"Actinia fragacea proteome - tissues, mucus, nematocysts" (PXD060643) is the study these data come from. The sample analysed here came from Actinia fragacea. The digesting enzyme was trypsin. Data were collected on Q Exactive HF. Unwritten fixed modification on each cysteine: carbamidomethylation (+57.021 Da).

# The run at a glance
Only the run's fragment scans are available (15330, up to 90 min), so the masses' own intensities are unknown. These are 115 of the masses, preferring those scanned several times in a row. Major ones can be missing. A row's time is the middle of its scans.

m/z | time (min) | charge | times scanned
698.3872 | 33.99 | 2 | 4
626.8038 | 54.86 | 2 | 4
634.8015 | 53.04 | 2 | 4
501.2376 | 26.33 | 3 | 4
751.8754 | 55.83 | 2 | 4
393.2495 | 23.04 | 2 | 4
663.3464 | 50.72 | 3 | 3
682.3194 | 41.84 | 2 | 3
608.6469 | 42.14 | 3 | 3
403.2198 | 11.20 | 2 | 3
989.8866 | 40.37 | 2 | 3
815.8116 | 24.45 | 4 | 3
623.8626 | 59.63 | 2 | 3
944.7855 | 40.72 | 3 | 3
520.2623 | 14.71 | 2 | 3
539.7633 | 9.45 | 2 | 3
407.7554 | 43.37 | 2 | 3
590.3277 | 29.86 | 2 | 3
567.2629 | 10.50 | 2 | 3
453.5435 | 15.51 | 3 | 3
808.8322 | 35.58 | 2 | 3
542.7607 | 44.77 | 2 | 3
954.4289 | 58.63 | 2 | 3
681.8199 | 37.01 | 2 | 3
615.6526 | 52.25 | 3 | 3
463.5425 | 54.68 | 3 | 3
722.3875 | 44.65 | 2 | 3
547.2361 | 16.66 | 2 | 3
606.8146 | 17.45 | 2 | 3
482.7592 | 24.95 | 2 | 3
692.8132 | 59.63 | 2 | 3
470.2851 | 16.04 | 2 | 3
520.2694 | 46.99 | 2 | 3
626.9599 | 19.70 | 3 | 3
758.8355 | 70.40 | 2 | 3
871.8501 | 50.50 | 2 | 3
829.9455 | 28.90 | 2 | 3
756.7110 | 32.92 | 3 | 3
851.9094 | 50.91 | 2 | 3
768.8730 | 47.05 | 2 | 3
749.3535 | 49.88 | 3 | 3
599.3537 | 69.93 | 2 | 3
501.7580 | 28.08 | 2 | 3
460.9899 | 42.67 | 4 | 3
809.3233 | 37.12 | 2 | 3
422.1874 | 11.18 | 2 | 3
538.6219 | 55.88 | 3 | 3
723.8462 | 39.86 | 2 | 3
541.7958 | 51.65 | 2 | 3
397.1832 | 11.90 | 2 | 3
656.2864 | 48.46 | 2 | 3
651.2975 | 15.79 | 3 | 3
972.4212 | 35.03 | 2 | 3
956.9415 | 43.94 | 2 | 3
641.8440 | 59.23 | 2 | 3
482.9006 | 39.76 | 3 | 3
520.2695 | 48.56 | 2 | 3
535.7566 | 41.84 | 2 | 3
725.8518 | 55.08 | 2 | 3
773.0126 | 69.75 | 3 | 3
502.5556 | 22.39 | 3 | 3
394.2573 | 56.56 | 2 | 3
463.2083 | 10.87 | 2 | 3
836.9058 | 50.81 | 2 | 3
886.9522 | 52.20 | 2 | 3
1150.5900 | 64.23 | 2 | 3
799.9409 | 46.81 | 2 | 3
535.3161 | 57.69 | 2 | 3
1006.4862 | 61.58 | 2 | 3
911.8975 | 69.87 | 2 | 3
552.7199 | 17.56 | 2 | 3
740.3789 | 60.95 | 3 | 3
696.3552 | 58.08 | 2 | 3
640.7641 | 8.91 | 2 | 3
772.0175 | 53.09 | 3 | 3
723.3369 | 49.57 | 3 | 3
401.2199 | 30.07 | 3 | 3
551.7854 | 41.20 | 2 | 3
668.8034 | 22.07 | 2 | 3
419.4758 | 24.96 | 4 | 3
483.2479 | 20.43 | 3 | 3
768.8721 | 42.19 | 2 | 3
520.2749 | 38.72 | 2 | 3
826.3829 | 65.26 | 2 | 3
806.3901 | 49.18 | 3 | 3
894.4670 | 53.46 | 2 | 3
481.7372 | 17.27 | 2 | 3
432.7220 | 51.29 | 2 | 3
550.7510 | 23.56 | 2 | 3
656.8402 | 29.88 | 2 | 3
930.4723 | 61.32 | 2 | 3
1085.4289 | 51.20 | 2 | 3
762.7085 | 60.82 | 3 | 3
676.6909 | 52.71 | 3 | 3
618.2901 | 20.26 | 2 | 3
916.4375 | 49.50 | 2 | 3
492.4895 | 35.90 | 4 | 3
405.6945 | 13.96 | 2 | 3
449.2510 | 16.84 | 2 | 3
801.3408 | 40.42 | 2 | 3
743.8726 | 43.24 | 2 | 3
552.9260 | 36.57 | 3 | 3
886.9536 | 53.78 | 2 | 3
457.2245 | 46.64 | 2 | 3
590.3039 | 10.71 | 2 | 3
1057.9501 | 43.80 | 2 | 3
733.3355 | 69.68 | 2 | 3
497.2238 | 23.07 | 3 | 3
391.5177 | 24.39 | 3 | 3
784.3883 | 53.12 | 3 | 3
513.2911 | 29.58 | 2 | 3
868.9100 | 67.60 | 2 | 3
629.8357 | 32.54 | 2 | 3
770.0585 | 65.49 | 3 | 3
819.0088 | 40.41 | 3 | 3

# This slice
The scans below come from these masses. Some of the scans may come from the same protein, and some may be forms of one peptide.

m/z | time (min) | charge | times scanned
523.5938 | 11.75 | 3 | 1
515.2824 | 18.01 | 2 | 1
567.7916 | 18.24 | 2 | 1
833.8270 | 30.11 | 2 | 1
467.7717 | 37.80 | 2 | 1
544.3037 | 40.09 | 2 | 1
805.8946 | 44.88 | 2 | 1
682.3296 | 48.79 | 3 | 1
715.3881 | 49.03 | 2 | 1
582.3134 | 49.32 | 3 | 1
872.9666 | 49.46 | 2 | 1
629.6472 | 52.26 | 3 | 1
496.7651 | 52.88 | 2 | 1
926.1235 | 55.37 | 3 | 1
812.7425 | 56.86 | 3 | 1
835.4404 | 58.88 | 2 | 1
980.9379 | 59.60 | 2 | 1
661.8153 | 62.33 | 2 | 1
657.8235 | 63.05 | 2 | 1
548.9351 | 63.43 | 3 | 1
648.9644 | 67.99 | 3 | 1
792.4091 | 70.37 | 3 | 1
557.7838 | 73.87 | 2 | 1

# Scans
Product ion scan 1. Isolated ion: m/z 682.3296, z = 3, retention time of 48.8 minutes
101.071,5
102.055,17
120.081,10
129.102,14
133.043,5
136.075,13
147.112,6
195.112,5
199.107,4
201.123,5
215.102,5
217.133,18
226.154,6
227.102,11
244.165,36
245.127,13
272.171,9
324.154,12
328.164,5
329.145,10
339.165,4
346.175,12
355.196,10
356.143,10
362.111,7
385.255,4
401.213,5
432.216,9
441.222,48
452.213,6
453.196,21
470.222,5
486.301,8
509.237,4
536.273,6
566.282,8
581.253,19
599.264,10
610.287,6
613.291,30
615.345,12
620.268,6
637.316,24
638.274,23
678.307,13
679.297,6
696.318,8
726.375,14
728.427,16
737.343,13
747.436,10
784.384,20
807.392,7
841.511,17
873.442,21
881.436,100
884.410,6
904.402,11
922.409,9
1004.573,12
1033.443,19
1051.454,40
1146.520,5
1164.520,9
Matched peaks:
147.112: y1
244.165: y2
536.273: y4
637.316: y5
784.384: y6
881.436: y7
441.222: y7 2+
470.222: b4
599.264: b5
696.318: b6
922.409: b8
1051.454: b9
129.102: y1-H2O
226.154: y2-H2O
355.196: y3-H2O
432.216: y7-H2O 2+
356.143: b3-NH3
452.213: b4-H2O
453.196: b4-NH3
227.102: b4-NH3 2+
581.253: b5-H2O
678.307: b6-H2O
679.297: b6-NH3
904.402: b8-H2O
1033.443: b9-H2O
1146.520: b10-H2O
102.055: a1
195.112: PP internal
217.133: PF-CO internal
245.127: PF internal
324.154: PEP internal
328.164: PFT-H2O internal
346.175: PFT internal
509.237: PFTY internal
566.282: PPEEI internal
120.081: immonium F
136.075: immonium Y
Candidate: EDKPEPPEEIPFTYEPK
Match confidence: 99%

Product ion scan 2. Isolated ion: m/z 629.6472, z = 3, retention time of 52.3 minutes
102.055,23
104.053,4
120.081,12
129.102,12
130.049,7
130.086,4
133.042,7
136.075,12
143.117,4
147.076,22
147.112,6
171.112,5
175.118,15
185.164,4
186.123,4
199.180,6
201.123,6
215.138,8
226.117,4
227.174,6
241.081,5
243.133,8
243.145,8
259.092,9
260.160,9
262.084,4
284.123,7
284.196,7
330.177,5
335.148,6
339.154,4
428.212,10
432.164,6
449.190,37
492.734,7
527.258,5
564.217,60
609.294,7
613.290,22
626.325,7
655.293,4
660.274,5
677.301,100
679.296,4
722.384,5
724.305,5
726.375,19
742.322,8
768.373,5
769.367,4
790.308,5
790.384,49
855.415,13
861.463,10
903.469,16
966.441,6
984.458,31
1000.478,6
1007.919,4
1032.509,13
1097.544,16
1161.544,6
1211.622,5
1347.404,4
Matched peaks:
175.118: y1
335.148: y2
449.190: y3
564.217: y4
677.301: y5
339.154: y5 2+
790.384: y6
903.469: y7
1032.509: y8
1161.544: y9
243.145: b2
330.177: b3
613.290: b6
726.375: b7
855.415: b8
428.212: b8 2+
984.458: b9
492.734: b9 2+
1097.544: b10
432.164: y3-NH3
660.274: y5-NH3
226.117: b2-NH3
966.441: b9-H2O
768.373: b14-NH3 2+
199.180: LI-CO internal
215.138: EI-CO internal
227.174: LI internal
241.081: EE-H2O internal
243.133: EI internal
259.092: EE internal
284.123: PGE internal
655.293: PGEIEE internal
102.055: immonium E
133.042: immonium C(cam)
Candidate: NKSPGEIEELILDNCR
Match confidence: 98%

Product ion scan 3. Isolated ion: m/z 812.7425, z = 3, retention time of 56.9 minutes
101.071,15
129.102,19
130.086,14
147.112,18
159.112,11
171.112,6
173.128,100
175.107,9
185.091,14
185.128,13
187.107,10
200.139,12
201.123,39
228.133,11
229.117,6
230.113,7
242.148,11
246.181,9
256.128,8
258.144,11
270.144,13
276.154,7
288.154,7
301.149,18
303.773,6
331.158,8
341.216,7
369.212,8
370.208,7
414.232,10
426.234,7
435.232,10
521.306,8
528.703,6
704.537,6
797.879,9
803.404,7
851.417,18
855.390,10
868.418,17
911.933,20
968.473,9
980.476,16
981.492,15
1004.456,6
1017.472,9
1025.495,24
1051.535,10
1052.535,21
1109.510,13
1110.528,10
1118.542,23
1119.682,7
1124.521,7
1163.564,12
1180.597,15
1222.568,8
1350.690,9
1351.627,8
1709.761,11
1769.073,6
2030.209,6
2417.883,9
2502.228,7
Matched peaks:
147.112: y1
246.181: y2
521.306: y4
851.417: y7
980.476: y8
1109.510: y9
1351.627: y11
797.879: y13 2+
1709.761: y14
855.390: y14 2+
911.933: y15 2+
968.473: y16 2+
1025.495: y17 2+
1118.542: y19 2+
201.123: b2
288.154: b3
129.102: y1-H2O
130.086: y1-NH3
270.144: b3-H2O
369.212: b4-H2O
173.128: a2
159.112: VS-CO internal
187.107: VS internal
200.139: NI-CO internal
228.133: NI internal
229.117: ID internal
258.144: KE internal
301.149: SVN internal
341.216: NII internal
414.232: SVNI internal
101.071: immonium Q
Candidate: TVSVNIIDDKELEESENFQVK
Match confidence: 99%

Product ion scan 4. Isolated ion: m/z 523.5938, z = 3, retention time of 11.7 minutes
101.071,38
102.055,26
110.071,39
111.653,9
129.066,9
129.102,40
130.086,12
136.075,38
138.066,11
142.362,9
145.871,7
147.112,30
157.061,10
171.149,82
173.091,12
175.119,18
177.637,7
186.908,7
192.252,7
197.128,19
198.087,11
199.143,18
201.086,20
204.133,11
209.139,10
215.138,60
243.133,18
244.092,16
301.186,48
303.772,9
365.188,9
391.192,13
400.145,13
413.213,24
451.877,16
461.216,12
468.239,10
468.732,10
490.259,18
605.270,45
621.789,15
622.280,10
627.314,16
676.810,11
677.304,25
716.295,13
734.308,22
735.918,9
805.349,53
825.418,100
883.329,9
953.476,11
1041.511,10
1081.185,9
Matched peaks:
175.119: y1
391.192: y3
490.259: y4
627.314: y5
825.418: y7
413.213: y7 2+
953.476: y8
621.789: y11 2+
199.143: b2
468.239: y8-H2O 2+
468.732: y8-NH3 2+
676.810: y12-H2O 2+
677.304: y12-NH3 2+
171.149: a2
101.071: immonium Q
102.055: immonium E
110.071: immonium H
Candidate: VVQDSSQPTHVSER
Match confidence: 99%

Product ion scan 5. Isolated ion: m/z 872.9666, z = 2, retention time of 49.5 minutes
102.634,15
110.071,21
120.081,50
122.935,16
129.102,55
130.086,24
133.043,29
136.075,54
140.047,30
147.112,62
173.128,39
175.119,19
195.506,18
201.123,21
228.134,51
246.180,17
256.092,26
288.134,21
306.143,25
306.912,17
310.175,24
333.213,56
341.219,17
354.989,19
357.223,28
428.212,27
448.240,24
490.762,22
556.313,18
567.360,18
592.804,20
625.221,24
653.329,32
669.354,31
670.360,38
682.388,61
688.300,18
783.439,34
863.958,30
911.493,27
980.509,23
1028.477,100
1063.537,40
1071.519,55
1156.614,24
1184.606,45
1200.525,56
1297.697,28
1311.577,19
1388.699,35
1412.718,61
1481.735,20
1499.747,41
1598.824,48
Matched peaks:
147.112: y1
246.180: y2
333.213: y3
448.240: y4
1063.537: y9
1388.699: y12
201.123: b2
357.223: b3
567.360: b5
682.388: b6
783.439: b7
911.493: b8
1071.519: b9
1184.606: b10
592.804: b10 2+
1297.697: b11
1412.718: b12
1499.747: b13
1598.824: b14
129.102: y1-H2O
130.086: y1-NH3
1481.735: b13-H2O
173.128: a2
1156.614: a10
863.958: p-H2O 2+
133.043: immonium C(cam)
Candidate: SIRPLDTQCIIDSVK
Match confidence: 99%

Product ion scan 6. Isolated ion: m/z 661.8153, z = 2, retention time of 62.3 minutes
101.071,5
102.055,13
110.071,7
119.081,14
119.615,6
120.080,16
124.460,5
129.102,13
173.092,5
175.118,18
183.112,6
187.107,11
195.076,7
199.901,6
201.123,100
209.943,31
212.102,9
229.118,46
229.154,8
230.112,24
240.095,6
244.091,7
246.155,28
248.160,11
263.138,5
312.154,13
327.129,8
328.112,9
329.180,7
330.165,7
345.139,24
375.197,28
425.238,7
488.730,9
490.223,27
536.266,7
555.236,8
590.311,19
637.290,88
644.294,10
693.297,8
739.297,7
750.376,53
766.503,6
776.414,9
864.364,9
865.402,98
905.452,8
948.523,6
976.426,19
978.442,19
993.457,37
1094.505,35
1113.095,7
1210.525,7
Matched peaks:
175.118: y1
246.155: y2
375.197: y3
490.223: y4
637.290: y5
750.376: y6
865.402: y7
993.457: y8
1094.505: y9
229.118: b2
330.165: b3
976.426: y8-NH3
312.154: b3-H2O
555.236: b5-H2O
201.123: a2
212.102: TQ-H2O internal
230.112: TQ internal
244.091: QD internal
327.129: TQD-H2O internal
345.139: TQD internal
101.071: immonium Q
102.055: immonium E
120.080: immonium F
Candidate: DLTQDIFDEAR
Match confidence: 99%

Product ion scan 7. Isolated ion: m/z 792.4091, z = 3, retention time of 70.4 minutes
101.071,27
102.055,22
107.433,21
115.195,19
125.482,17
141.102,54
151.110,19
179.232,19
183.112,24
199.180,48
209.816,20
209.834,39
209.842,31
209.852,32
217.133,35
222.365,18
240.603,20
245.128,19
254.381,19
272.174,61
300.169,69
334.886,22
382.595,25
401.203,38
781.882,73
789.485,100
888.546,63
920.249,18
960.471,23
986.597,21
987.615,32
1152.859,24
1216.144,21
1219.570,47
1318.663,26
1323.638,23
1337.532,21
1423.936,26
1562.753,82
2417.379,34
Matched peaks:
1219.570: y12
1562.753: y15
781.882: y15 2+
300.169: b2
401.203: y7-NH3 2+
272.174: a2
102.055: immonium E
Candidate: IWLESALPFVGSDAAGEEIKDK
Match confidence: 60%

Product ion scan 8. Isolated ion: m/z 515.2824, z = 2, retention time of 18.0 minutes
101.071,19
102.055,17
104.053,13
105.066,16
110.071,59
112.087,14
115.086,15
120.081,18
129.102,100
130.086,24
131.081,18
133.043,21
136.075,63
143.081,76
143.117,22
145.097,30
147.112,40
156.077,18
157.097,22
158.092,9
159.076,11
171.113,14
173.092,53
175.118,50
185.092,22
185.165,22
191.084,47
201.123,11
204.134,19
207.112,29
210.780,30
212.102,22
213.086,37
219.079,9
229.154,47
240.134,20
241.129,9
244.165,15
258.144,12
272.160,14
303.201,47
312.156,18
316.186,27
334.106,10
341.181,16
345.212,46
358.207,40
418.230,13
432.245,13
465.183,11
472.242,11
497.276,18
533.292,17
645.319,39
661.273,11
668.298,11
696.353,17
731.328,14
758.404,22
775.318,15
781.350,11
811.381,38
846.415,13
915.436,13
Matched peaks:
147.112: y1
358.207: y3
645.319: y6
758.404: y7
173.092: b2
272.160: b3
129.102: y1-H2O
130.086: y1-NH3
341.181: y3-NH3
145.097: a2
244.165: a3
Candidate: TAVITADPNK
Match confidence: 99%

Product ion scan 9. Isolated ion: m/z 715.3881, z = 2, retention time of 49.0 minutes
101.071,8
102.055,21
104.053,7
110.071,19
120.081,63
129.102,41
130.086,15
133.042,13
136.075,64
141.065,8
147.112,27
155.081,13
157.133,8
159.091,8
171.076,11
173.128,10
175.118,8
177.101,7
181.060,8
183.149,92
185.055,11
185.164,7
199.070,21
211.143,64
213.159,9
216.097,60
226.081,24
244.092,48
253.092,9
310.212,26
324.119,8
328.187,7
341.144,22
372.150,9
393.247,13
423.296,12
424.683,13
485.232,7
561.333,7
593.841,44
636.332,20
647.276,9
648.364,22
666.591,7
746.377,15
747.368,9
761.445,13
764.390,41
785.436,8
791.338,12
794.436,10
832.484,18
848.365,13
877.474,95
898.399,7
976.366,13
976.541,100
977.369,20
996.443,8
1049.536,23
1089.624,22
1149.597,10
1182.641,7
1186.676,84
Matched peaks:
147.112: y1
764.390: y7
877.474: y8
976.541: y9
1089.624: y10
1186.676: y11
593.841: y11 2+
244.092: b3
341.144: b4
129.102: y1-H2O
130.086: y1-NH3
746.377: y7-H2O
747.368: y7-NH3
226.081: b3-H2O
648.364: b7-H2O
101.071: a2
216.097: a3
183.149: PI-CO internal
185.164: IV-CO internal
211.143: PI internal
213.159: IV internal
310.212: PIV internal
372.150: ENGA internal
423.296: PIVL internal
102.055: immonium E
120.081: immonium F
Candidate: AGDPIVLVFENGAK
Match confidence: 90%

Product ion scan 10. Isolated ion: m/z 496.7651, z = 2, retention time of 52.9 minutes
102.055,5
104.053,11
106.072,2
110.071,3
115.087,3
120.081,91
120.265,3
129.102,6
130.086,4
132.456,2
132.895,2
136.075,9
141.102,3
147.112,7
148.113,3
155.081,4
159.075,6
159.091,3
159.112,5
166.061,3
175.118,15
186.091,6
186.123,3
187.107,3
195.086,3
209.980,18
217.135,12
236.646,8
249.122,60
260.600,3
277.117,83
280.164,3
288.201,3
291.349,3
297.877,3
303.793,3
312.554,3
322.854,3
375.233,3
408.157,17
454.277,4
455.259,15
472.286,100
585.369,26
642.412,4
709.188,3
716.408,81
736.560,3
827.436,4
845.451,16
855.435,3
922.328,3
Matched peaks:
175.118: y1
288.201: y2
375.233: y3
472.286: y4
236.646: y4 2+
585.369: y5
716.408: y6
845.451: y7
277.117: b2
408.157: b3
454.277: y4-H2O
455.259: y4-NH3
827.436: y7-H2O
249.122: a2
102.055: immonium E
104.053: immonium M
120.081: immonium F
Candidate: FEMIPSLR
Match confidence: 99%

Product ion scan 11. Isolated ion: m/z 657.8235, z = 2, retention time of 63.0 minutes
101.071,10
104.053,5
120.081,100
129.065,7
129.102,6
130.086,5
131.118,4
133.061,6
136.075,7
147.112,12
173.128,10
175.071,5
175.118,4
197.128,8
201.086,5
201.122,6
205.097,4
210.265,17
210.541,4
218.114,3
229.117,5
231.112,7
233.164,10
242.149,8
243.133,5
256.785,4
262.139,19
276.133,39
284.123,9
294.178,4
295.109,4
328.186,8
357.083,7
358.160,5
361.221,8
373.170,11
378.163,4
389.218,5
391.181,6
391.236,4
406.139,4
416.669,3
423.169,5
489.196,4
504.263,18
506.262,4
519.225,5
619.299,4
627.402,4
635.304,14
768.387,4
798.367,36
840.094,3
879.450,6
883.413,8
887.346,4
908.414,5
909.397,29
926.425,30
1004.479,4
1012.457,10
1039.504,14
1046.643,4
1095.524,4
Matched peaks:
147.112: y1
262.139: y2
391.181: y3
504.263: y4
635.304: y5
798.367: y6
926.425: y7
1039.504: y8
129.065: b2
276.133: b3
389.218: b4
129.102: y1-H2O
130.086: y1-NH3
373.170: y3-H2O
908.414: y7-H2O
909.397: y7-NH3
101.071: a2
361.221: a4
205.097: GF internal
242.149: IQ internal
243.133: LE internal
295.109: YM internal
358.160: LED internal
423.169: QYM internal
489.196: MLED internal
104.053: immonium M
120.081: immonium F
136.075: immonium Y
Candidate: AGFIQYMLEDK
Match confidence: 99%

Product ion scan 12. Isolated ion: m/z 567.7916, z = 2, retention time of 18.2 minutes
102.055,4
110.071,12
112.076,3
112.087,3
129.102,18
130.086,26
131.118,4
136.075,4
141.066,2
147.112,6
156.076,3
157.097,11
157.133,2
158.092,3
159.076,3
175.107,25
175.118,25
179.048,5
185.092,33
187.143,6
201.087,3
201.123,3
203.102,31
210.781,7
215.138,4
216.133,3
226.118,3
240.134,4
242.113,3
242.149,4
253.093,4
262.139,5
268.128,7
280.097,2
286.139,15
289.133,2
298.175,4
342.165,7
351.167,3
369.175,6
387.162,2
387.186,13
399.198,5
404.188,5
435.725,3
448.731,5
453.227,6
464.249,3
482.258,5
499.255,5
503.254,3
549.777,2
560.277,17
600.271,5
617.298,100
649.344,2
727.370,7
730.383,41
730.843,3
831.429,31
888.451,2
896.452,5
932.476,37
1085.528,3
Matched peaks:
175.118: y1
404.188: y3
503.254: y4
560.277: y5
617.298: y6
730.383: y7
831.429: y8
932.476: y9
203.102: b2
158.092: y1-NH3
387.162: y3-NH3
600.271: y6-NH3
185.092: b2-H2O
286.139: b3-H2O
387.186: b4-H2O
175.107: a2
129.102: GV-CO internal
157.097: GV internal
187.143: TL-CO internal
215.138: TL internal
112.087: immonium R-NH3
Candidate: TTTTLGGVNDR
Match confidence: 99%

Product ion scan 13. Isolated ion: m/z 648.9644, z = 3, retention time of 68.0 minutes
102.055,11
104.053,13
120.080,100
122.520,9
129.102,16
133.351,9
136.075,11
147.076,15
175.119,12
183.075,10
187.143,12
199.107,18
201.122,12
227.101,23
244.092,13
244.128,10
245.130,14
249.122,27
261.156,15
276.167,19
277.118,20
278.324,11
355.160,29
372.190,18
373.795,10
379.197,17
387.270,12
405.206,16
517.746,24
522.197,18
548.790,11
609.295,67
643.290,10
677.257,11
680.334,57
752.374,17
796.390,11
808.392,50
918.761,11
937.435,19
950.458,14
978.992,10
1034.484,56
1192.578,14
Matched peaks:
175.119: y1
276.167: y2
405.206: y3
609.295: y5
680.334: y6
808.392: y7
937.435: y8
1034.484: y9
517.746: y9 2+
277.118: b2
372.190: b3-H2O
102.055: a1
249.122: a2
643.290: p-NH3 3+
199.107: PE-CO internal
227.101: PE internal
244.092: EN internal
245.130: LM internal
355.160: PEQ internal
522.197: MENF internal
104.053: immonium M
120.080: immonium F
Candidate: EFLMENFPEQAGFETR
Match confidence: 99%

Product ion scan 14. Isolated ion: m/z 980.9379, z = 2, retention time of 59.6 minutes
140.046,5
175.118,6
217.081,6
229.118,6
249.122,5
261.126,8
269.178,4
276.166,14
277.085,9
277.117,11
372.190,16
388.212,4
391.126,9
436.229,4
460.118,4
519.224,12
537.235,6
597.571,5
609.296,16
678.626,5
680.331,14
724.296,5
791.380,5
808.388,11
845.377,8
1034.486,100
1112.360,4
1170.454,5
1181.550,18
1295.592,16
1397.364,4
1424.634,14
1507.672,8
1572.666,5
Against scan 13, this peptide measures about 15.99 Da heavier. Recurring here: that scan's b2, y1, y2, y5, y6, y7 and y9.
Matched peaks:
175.118: y1
276.166: y2
609.296: y5
680.331: y6
808.388: y7
1034.486: y9
1181.550: y10
1295.592: y11
1424.634: y12
277.117: b2
537.235: b4
1507.672: y13-CH4SO
372.190: b3-H2O
519.224: b4-H2O
249.122: a2
261.126: LM(+15.99) internal
277.085: M(+15.99)E internal
391.126: M(+15.99)EN internal
Candidate: EFLM(+15.99)ENFPEQAGFETR
Match confidence: 99%

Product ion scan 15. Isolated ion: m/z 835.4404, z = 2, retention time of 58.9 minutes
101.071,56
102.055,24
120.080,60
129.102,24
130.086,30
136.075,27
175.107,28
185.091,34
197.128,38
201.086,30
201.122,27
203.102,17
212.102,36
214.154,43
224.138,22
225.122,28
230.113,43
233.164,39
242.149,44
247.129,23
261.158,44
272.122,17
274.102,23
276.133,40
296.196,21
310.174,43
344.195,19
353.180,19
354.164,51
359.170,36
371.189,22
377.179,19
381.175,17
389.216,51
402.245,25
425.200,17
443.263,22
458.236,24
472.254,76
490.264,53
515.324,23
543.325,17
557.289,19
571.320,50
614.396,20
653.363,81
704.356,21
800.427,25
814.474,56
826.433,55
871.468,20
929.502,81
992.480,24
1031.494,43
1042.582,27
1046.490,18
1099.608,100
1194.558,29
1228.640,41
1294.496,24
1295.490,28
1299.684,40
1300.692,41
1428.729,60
Matched peaks:
402.245: y3
515.324: y4
614.396: y5
814.474: y7
929.502: y8
1042.582: y9
1099.608: y10
1228.640: y11
1299.684: y12
1428.729: y13
242.149: b2
371.189: b3
224.138: b2-H2O
225.122: b2-NH3
353.180: b3-H2O
354.164: b3-NH3
425.200: b4-NH3
101.071: a1
214.154: a2
826.433: p-H2O 2+
102.055: immonium E
1300.692: y12 isotope
Candidate: QLEAEGIDAEVINLR
Match confidence: 99%
Likely co-fragmented peptide: TTSGEYCAFPFVYK, charge 2, m/z 835.38; its peaks: b2 203.102, y2 310.174, y5 653.363, y6 800.427, y7 871.468, y8 1031.494, y9 1194.558

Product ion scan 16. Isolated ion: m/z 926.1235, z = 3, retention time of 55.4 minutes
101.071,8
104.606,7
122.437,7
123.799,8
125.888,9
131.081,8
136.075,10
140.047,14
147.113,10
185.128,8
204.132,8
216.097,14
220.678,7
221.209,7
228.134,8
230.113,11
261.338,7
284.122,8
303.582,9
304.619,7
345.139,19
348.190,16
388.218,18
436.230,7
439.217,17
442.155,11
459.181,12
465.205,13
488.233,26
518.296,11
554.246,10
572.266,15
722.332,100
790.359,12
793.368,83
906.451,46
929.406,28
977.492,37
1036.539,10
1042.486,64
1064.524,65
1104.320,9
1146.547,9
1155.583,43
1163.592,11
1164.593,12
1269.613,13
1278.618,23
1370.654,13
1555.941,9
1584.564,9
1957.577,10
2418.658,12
Matched peaks:
147.113: y1
439.217: y3
554.246: y4
722.332: y6
793.368: y7
906.451: y8
977.492: y9
1064.524: y10
1163.592: y11
1278.618: y12
230.113: b3
929.406: b9
465.205: b9 2+
1042.486: b10
1155.583: b11
1269.613: b12
1370.654: b13
1146.547: y11-NH3
101.071: a2
185.128: AI internal
216.097: NT internal
228.134: LN internal
284.122: PAD internal
345.139: TQD internal
436.230: HNAI internal
459.181: NTQD internal
136.075: immonium Y
1164.593: y11 isotope
Candidate: GATTFEHNAILNTQDVSAIAPADYEK
Match confidence: 99%

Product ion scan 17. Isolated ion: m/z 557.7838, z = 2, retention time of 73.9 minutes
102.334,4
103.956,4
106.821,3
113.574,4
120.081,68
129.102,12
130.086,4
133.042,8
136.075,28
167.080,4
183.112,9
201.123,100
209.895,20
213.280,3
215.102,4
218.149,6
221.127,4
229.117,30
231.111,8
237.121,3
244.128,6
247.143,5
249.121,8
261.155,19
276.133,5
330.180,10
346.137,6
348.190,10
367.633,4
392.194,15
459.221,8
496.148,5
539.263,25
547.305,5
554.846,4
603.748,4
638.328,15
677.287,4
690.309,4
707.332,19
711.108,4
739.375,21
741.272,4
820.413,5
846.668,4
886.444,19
Matched peaks:
261.155: y2
392.194: y3
539.263: y4
638.328: y5
739.375: y6
886.444: y7
229.117: b2
129.102: y1-H2O
130.086: y1-NH3
244.128: y2-NH3
459.221: b4-H2O
201.123: a2
348.190: a3
221.127: FT-CO internal
231.111: FT-H2O internal
247.143: VF internal
249.121: FT internal
120.081: immonium F
Candidate: DLFTVFMNK
Match confidence: 99%

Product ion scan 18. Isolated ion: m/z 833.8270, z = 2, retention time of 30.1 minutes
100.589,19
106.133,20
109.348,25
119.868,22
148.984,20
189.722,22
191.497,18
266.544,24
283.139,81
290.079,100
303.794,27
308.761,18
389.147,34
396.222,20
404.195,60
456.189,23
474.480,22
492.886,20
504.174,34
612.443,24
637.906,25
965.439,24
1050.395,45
Matched peaks:
404.195: y3
1050.395: y9
290.079: b2
389.147: b3
504.174: b4
Candidate: CEVDIDECAGNPCK
Match confidence: 90%

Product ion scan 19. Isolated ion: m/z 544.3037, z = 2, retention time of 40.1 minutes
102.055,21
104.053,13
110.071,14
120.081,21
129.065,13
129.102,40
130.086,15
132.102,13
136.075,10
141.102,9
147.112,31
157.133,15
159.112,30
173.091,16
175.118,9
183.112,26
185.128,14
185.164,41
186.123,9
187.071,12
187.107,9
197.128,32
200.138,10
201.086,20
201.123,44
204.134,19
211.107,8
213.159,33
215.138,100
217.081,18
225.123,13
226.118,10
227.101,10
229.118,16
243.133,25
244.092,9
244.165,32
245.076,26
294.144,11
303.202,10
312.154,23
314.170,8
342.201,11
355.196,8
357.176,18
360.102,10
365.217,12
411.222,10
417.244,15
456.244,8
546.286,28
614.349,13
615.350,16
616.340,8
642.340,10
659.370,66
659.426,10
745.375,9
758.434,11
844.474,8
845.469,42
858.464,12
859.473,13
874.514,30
Matched peaks:
147.112: y1
204.134: y2
303.202: y3
417.244: y4
546.286: y5
659.370: y6
758.434: y7
845.469: y8
243.133: b2
129.102: y1-H2O
130.086: y1-NH3
186.123: y2-H2O
187.107: y2-NH3
642.340: y6-NH3
225.123: b2-H2O
312.154: b3-H2O
411.222: b4-H2O
102.055: a1
215.138: a2
342.201: VLE internal
357.176: LEN internal
456.244: VLEN internal
Candidate: EISVLENVGK
Match confidence: 99%

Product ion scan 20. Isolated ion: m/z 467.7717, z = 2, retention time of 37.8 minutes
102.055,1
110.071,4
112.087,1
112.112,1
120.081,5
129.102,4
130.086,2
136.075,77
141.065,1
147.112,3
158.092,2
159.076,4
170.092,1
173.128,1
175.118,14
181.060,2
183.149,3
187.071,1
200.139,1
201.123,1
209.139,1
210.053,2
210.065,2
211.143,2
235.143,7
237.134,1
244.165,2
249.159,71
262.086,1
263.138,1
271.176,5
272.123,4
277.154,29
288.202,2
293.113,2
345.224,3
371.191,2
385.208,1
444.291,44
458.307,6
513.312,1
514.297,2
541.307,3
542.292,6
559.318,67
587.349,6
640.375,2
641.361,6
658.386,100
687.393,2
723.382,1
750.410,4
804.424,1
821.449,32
Matched peaks:
175.118: y1
288.202: y2
444.291: y4
559.318: y5
658.386: y6
821.449: y7
277.154: b2
158.092: y1-NH3
271.176: y2-NH3
542.292: y5-NH3
641.361: y6-NH3
804.424: y7-NH3
249.159: a2
235.143: YV-CO internal
263.138: YV internal
272.123: VN(+0.98)G internal
371.191: VN(+0.98)GV internal
385.208: N(+0.98)GVL internal
112.087: immonium R-NH3
136.075: immonium Y
Candidate: IYVN(+0.98)GVLR
Match confidence: 99%

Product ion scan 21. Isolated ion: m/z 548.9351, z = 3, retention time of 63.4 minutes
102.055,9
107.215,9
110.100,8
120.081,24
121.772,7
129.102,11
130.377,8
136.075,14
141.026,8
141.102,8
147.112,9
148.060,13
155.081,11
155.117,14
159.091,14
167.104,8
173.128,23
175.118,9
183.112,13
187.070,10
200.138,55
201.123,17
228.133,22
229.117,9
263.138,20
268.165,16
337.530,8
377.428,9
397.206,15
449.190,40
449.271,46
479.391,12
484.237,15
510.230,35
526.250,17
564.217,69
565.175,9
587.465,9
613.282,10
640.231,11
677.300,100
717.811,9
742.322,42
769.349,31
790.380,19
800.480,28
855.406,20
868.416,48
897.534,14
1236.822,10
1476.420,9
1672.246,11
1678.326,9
Relative to scan 2, the neutral mass is about 242.14 Da lighter. Shared peaks include scan 2's y1, y3, y4, y5 and y6. Moved by the same mass: scan 2's b7 to 484.237 (b5 here), b8 to 613.282 (b6 here), b9 to 742.322 (b7 here), b10 to 855.406 (b8 here).
Matched peaks:
175.118: y1
449.190: y3
564.217: y4
677.300: y5
790.380: y6
484.237: b5
613.282: b6
742.322: b7
855.406: b8
397.206: PGEI internal
526.250: PGEIE internal
102.055: immonium E
Candidate: SPGEIEELILDNCR
Match confidence: 99%

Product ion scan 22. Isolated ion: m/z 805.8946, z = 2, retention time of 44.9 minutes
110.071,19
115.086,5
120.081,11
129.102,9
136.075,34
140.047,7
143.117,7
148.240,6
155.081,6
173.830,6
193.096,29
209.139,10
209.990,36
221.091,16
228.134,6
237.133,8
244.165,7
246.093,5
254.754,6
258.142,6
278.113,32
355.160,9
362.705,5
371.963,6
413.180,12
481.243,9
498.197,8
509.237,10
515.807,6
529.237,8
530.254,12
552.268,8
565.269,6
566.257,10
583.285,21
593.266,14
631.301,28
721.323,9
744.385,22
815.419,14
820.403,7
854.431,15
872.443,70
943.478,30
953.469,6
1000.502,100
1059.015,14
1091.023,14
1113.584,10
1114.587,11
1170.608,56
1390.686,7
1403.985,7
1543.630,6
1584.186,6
Matched peaks:
872.443: y7
943.478: y8
278.113: b2
120.081: immonium F
136.075: immonium Y
Candidate: YNAYRAPNNPQFR
Match confidence: 55%

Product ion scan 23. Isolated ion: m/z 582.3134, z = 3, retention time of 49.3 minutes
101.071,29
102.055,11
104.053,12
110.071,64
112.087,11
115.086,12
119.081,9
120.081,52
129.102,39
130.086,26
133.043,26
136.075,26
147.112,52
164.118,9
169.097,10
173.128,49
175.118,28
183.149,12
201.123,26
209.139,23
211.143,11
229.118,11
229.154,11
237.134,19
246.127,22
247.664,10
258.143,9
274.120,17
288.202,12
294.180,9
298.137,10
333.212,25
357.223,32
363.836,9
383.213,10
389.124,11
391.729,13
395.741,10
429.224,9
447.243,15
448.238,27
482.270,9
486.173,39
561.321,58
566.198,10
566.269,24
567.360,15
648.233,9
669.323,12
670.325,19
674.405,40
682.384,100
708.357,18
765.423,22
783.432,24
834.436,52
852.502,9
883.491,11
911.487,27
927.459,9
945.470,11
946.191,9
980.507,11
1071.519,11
Same neutral mass as scan 5, in a different charge state and at about the same time. Recurring here: that scan's b5, b6, b7, b8, b9, y1, y3 and y4.
Matched peaks:
147.112: y1
333.212: y3
448.238: y4
561.321: y5
674.405: y6
834.436: y7
201.123: b2
357.223: b3
567.360: b5
682.384: b6
783.432: b7
911.487: b8
1071.519: b9
129.102: y1-H2O
130.086: y1-NH3
229.154: y2-NH3
945.470: y8-NH3
765.423: b7-H2O
383.213: b7-H2O 2+
447.243: b8-H2O 2+
173.128: a2
883.491: a8
183.149: PL-CO internal
211.143: PL internal
229.118: LD internal
246.127: CI-CO internal
274.120: CI internal
482.270: RPLD internal
101.071: immonium Q
112.087: immonium R-NH3
133.043: immonium C(cam)
Candidate: SIRPLDTQCIIDSVK
Match confidence: 99%

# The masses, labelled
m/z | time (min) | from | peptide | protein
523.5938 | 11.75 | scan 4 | VVQDSSQPTHVSER | Glutamic acid-rich protein-like (A0A6P8HPD5)
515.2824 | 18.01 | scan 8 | TAVITADPNK | Uncharacterized protein LOC116303960 (A0A6P8IT64)
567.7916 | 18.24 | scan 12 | TTTTLGGVNDR | Glutamic acid-rich protein-like (A0A6P8HPD5)
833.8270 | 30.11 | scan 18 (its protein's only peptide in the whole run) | CEVDIDECAGNPCK | Sushi, von Willebrand factor type A, EGF and pentraxin domain-containing protein 1-like (A0A6P8IXJ0) (rests on one peptide)
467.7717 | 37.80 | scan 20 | IYVN(+0.98)GVLR | Uncharacterized protein LOC116289442 (A0A6P8H761)
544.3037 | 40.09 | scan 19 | EISVLENVGK | Uncharacterized protein LOC116303960 (A0A6P8IT64)
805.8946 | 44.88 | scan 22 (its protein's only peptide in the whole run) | YNAYRAPNNPQFR (uncertain) | WD repeat-containing protein 13-like (A0A6P8IP48), if the peptide is right (rests on one peptide)
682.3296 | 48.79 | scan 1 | EDKPEPPEEIPFTYEPK | Glutamic acid-rich protein-like (A0A6P8HPD5)
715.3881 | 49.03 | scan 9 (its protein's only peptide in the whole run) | AGDPIVLVFENGAK | Tectonic-3-like (A0A6P8H3N9) (rests on one peptide)
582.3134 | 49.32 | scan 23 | SIRPLDTQCIIDSVK | Pyruvate dehydrogenase E1 component subunit beta (A0A6P8IP33)
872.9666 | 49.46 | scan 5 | SIRPLDTQCIIDSVK | Pyruvate dehydrogenase E1 component subunit beta (A0A6P8IP33)
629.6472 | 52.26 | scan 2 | NKSPGEIEELILDNCR | Acidic leucine-rich nuclear phosphoprotein 32 family member B-like (A0A6P8HDY6)
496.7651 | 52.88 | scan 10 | FEMIPSLR | Acidic leucine-rich nuclear phosphoprotein 32 family member B-like (A0A6P8HDY6)
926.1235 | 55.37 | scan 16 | GATTFEHNAILNTQDVSAIAPADYEK | Uncharacterized protein LOC116303960 (A0A6P8IT64)
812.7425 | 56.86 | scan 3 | TVSVNIIDDKELEESENFQVK | Uncharacterized protein LOC116303960 (A0A6P8IT64)
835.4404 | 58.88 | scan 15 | QLEAEGIDAEVINLR | Pyruvate dehydrogenase E1 component subunit beta (A0A6P8IP33)
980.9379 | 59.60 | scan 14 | EFLM(+15.99)ENFPEQAGFETR | Glutamic acid-rich protein-like (A0A6P8HPD5)
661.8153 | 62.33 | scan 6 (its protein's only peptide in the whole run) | DLTQDIFDEAR | NSFL1 cofactor p47-like (A0A6P8JB93) (rests on one peptide)
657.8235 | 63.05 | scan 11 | AGFIQYMLEDK | Neutral and basic amino acid transport protein rBAT-like (A0A6P8ITS1)
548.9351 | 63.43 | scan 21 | SPGEIEELILDNCR | Acidic leucine-rich nuclear phosphoprotein 32 family member B-like (A0A6P8HDY6)
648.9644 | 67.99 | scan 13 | EFLMENFPEQAGFETR | Glutamic acid-rich protein-like (A0A6P8HPD5)
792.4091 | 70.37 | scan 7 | IWLESALPFVGSDAAGEEIKDK (uncertain) | Uncharacterized protein LOC116290940 isoform X2 (A0A6P8HMQ2), if the peptide is right
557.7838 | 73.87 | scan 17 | DLFTVFMNK | Uncharacterized protein LOC116290940 isoform X2 (A0A6P8HMQ2)

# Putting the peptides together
- Scans 1, 4, 12, 13 and 14: 4 peptides of Glutamic acid-rich protein-like (LOC116293607, A0A6P8HPD5, Actinia tenebrosa). These scans cover residues 262-277, 284-297, 328-338 and 446-462 of its 693 residues.
- Scans 2, 10 and 21: 3 peptides of Acidic leucine-rich nuclear phosphoprotein 32 family member B-like (LOC116288169, A0A6P8HDY6, Actinia tenebrosa). These scans cover residues 11-26 and 131-138 of its 299 residues.
- Scans 3, 8, 16 and 19: 4 peptides of Uncharacterized protein LOC116303960 (LOC116303960, A0A6P8IT64, Actinia tenebrosa). These scans cover residues 261-270, 521-530, 580-600 and 876-901 of its 1577 residues.
- Scans 5, 15 and 23: 2 peptides of Pyruvate dehydrogenase E1 component subunit beta (LOC116303270, A0A6P8IP33, Actinia tenebrosa). These scans cover residues 260-289 of its 365 residues.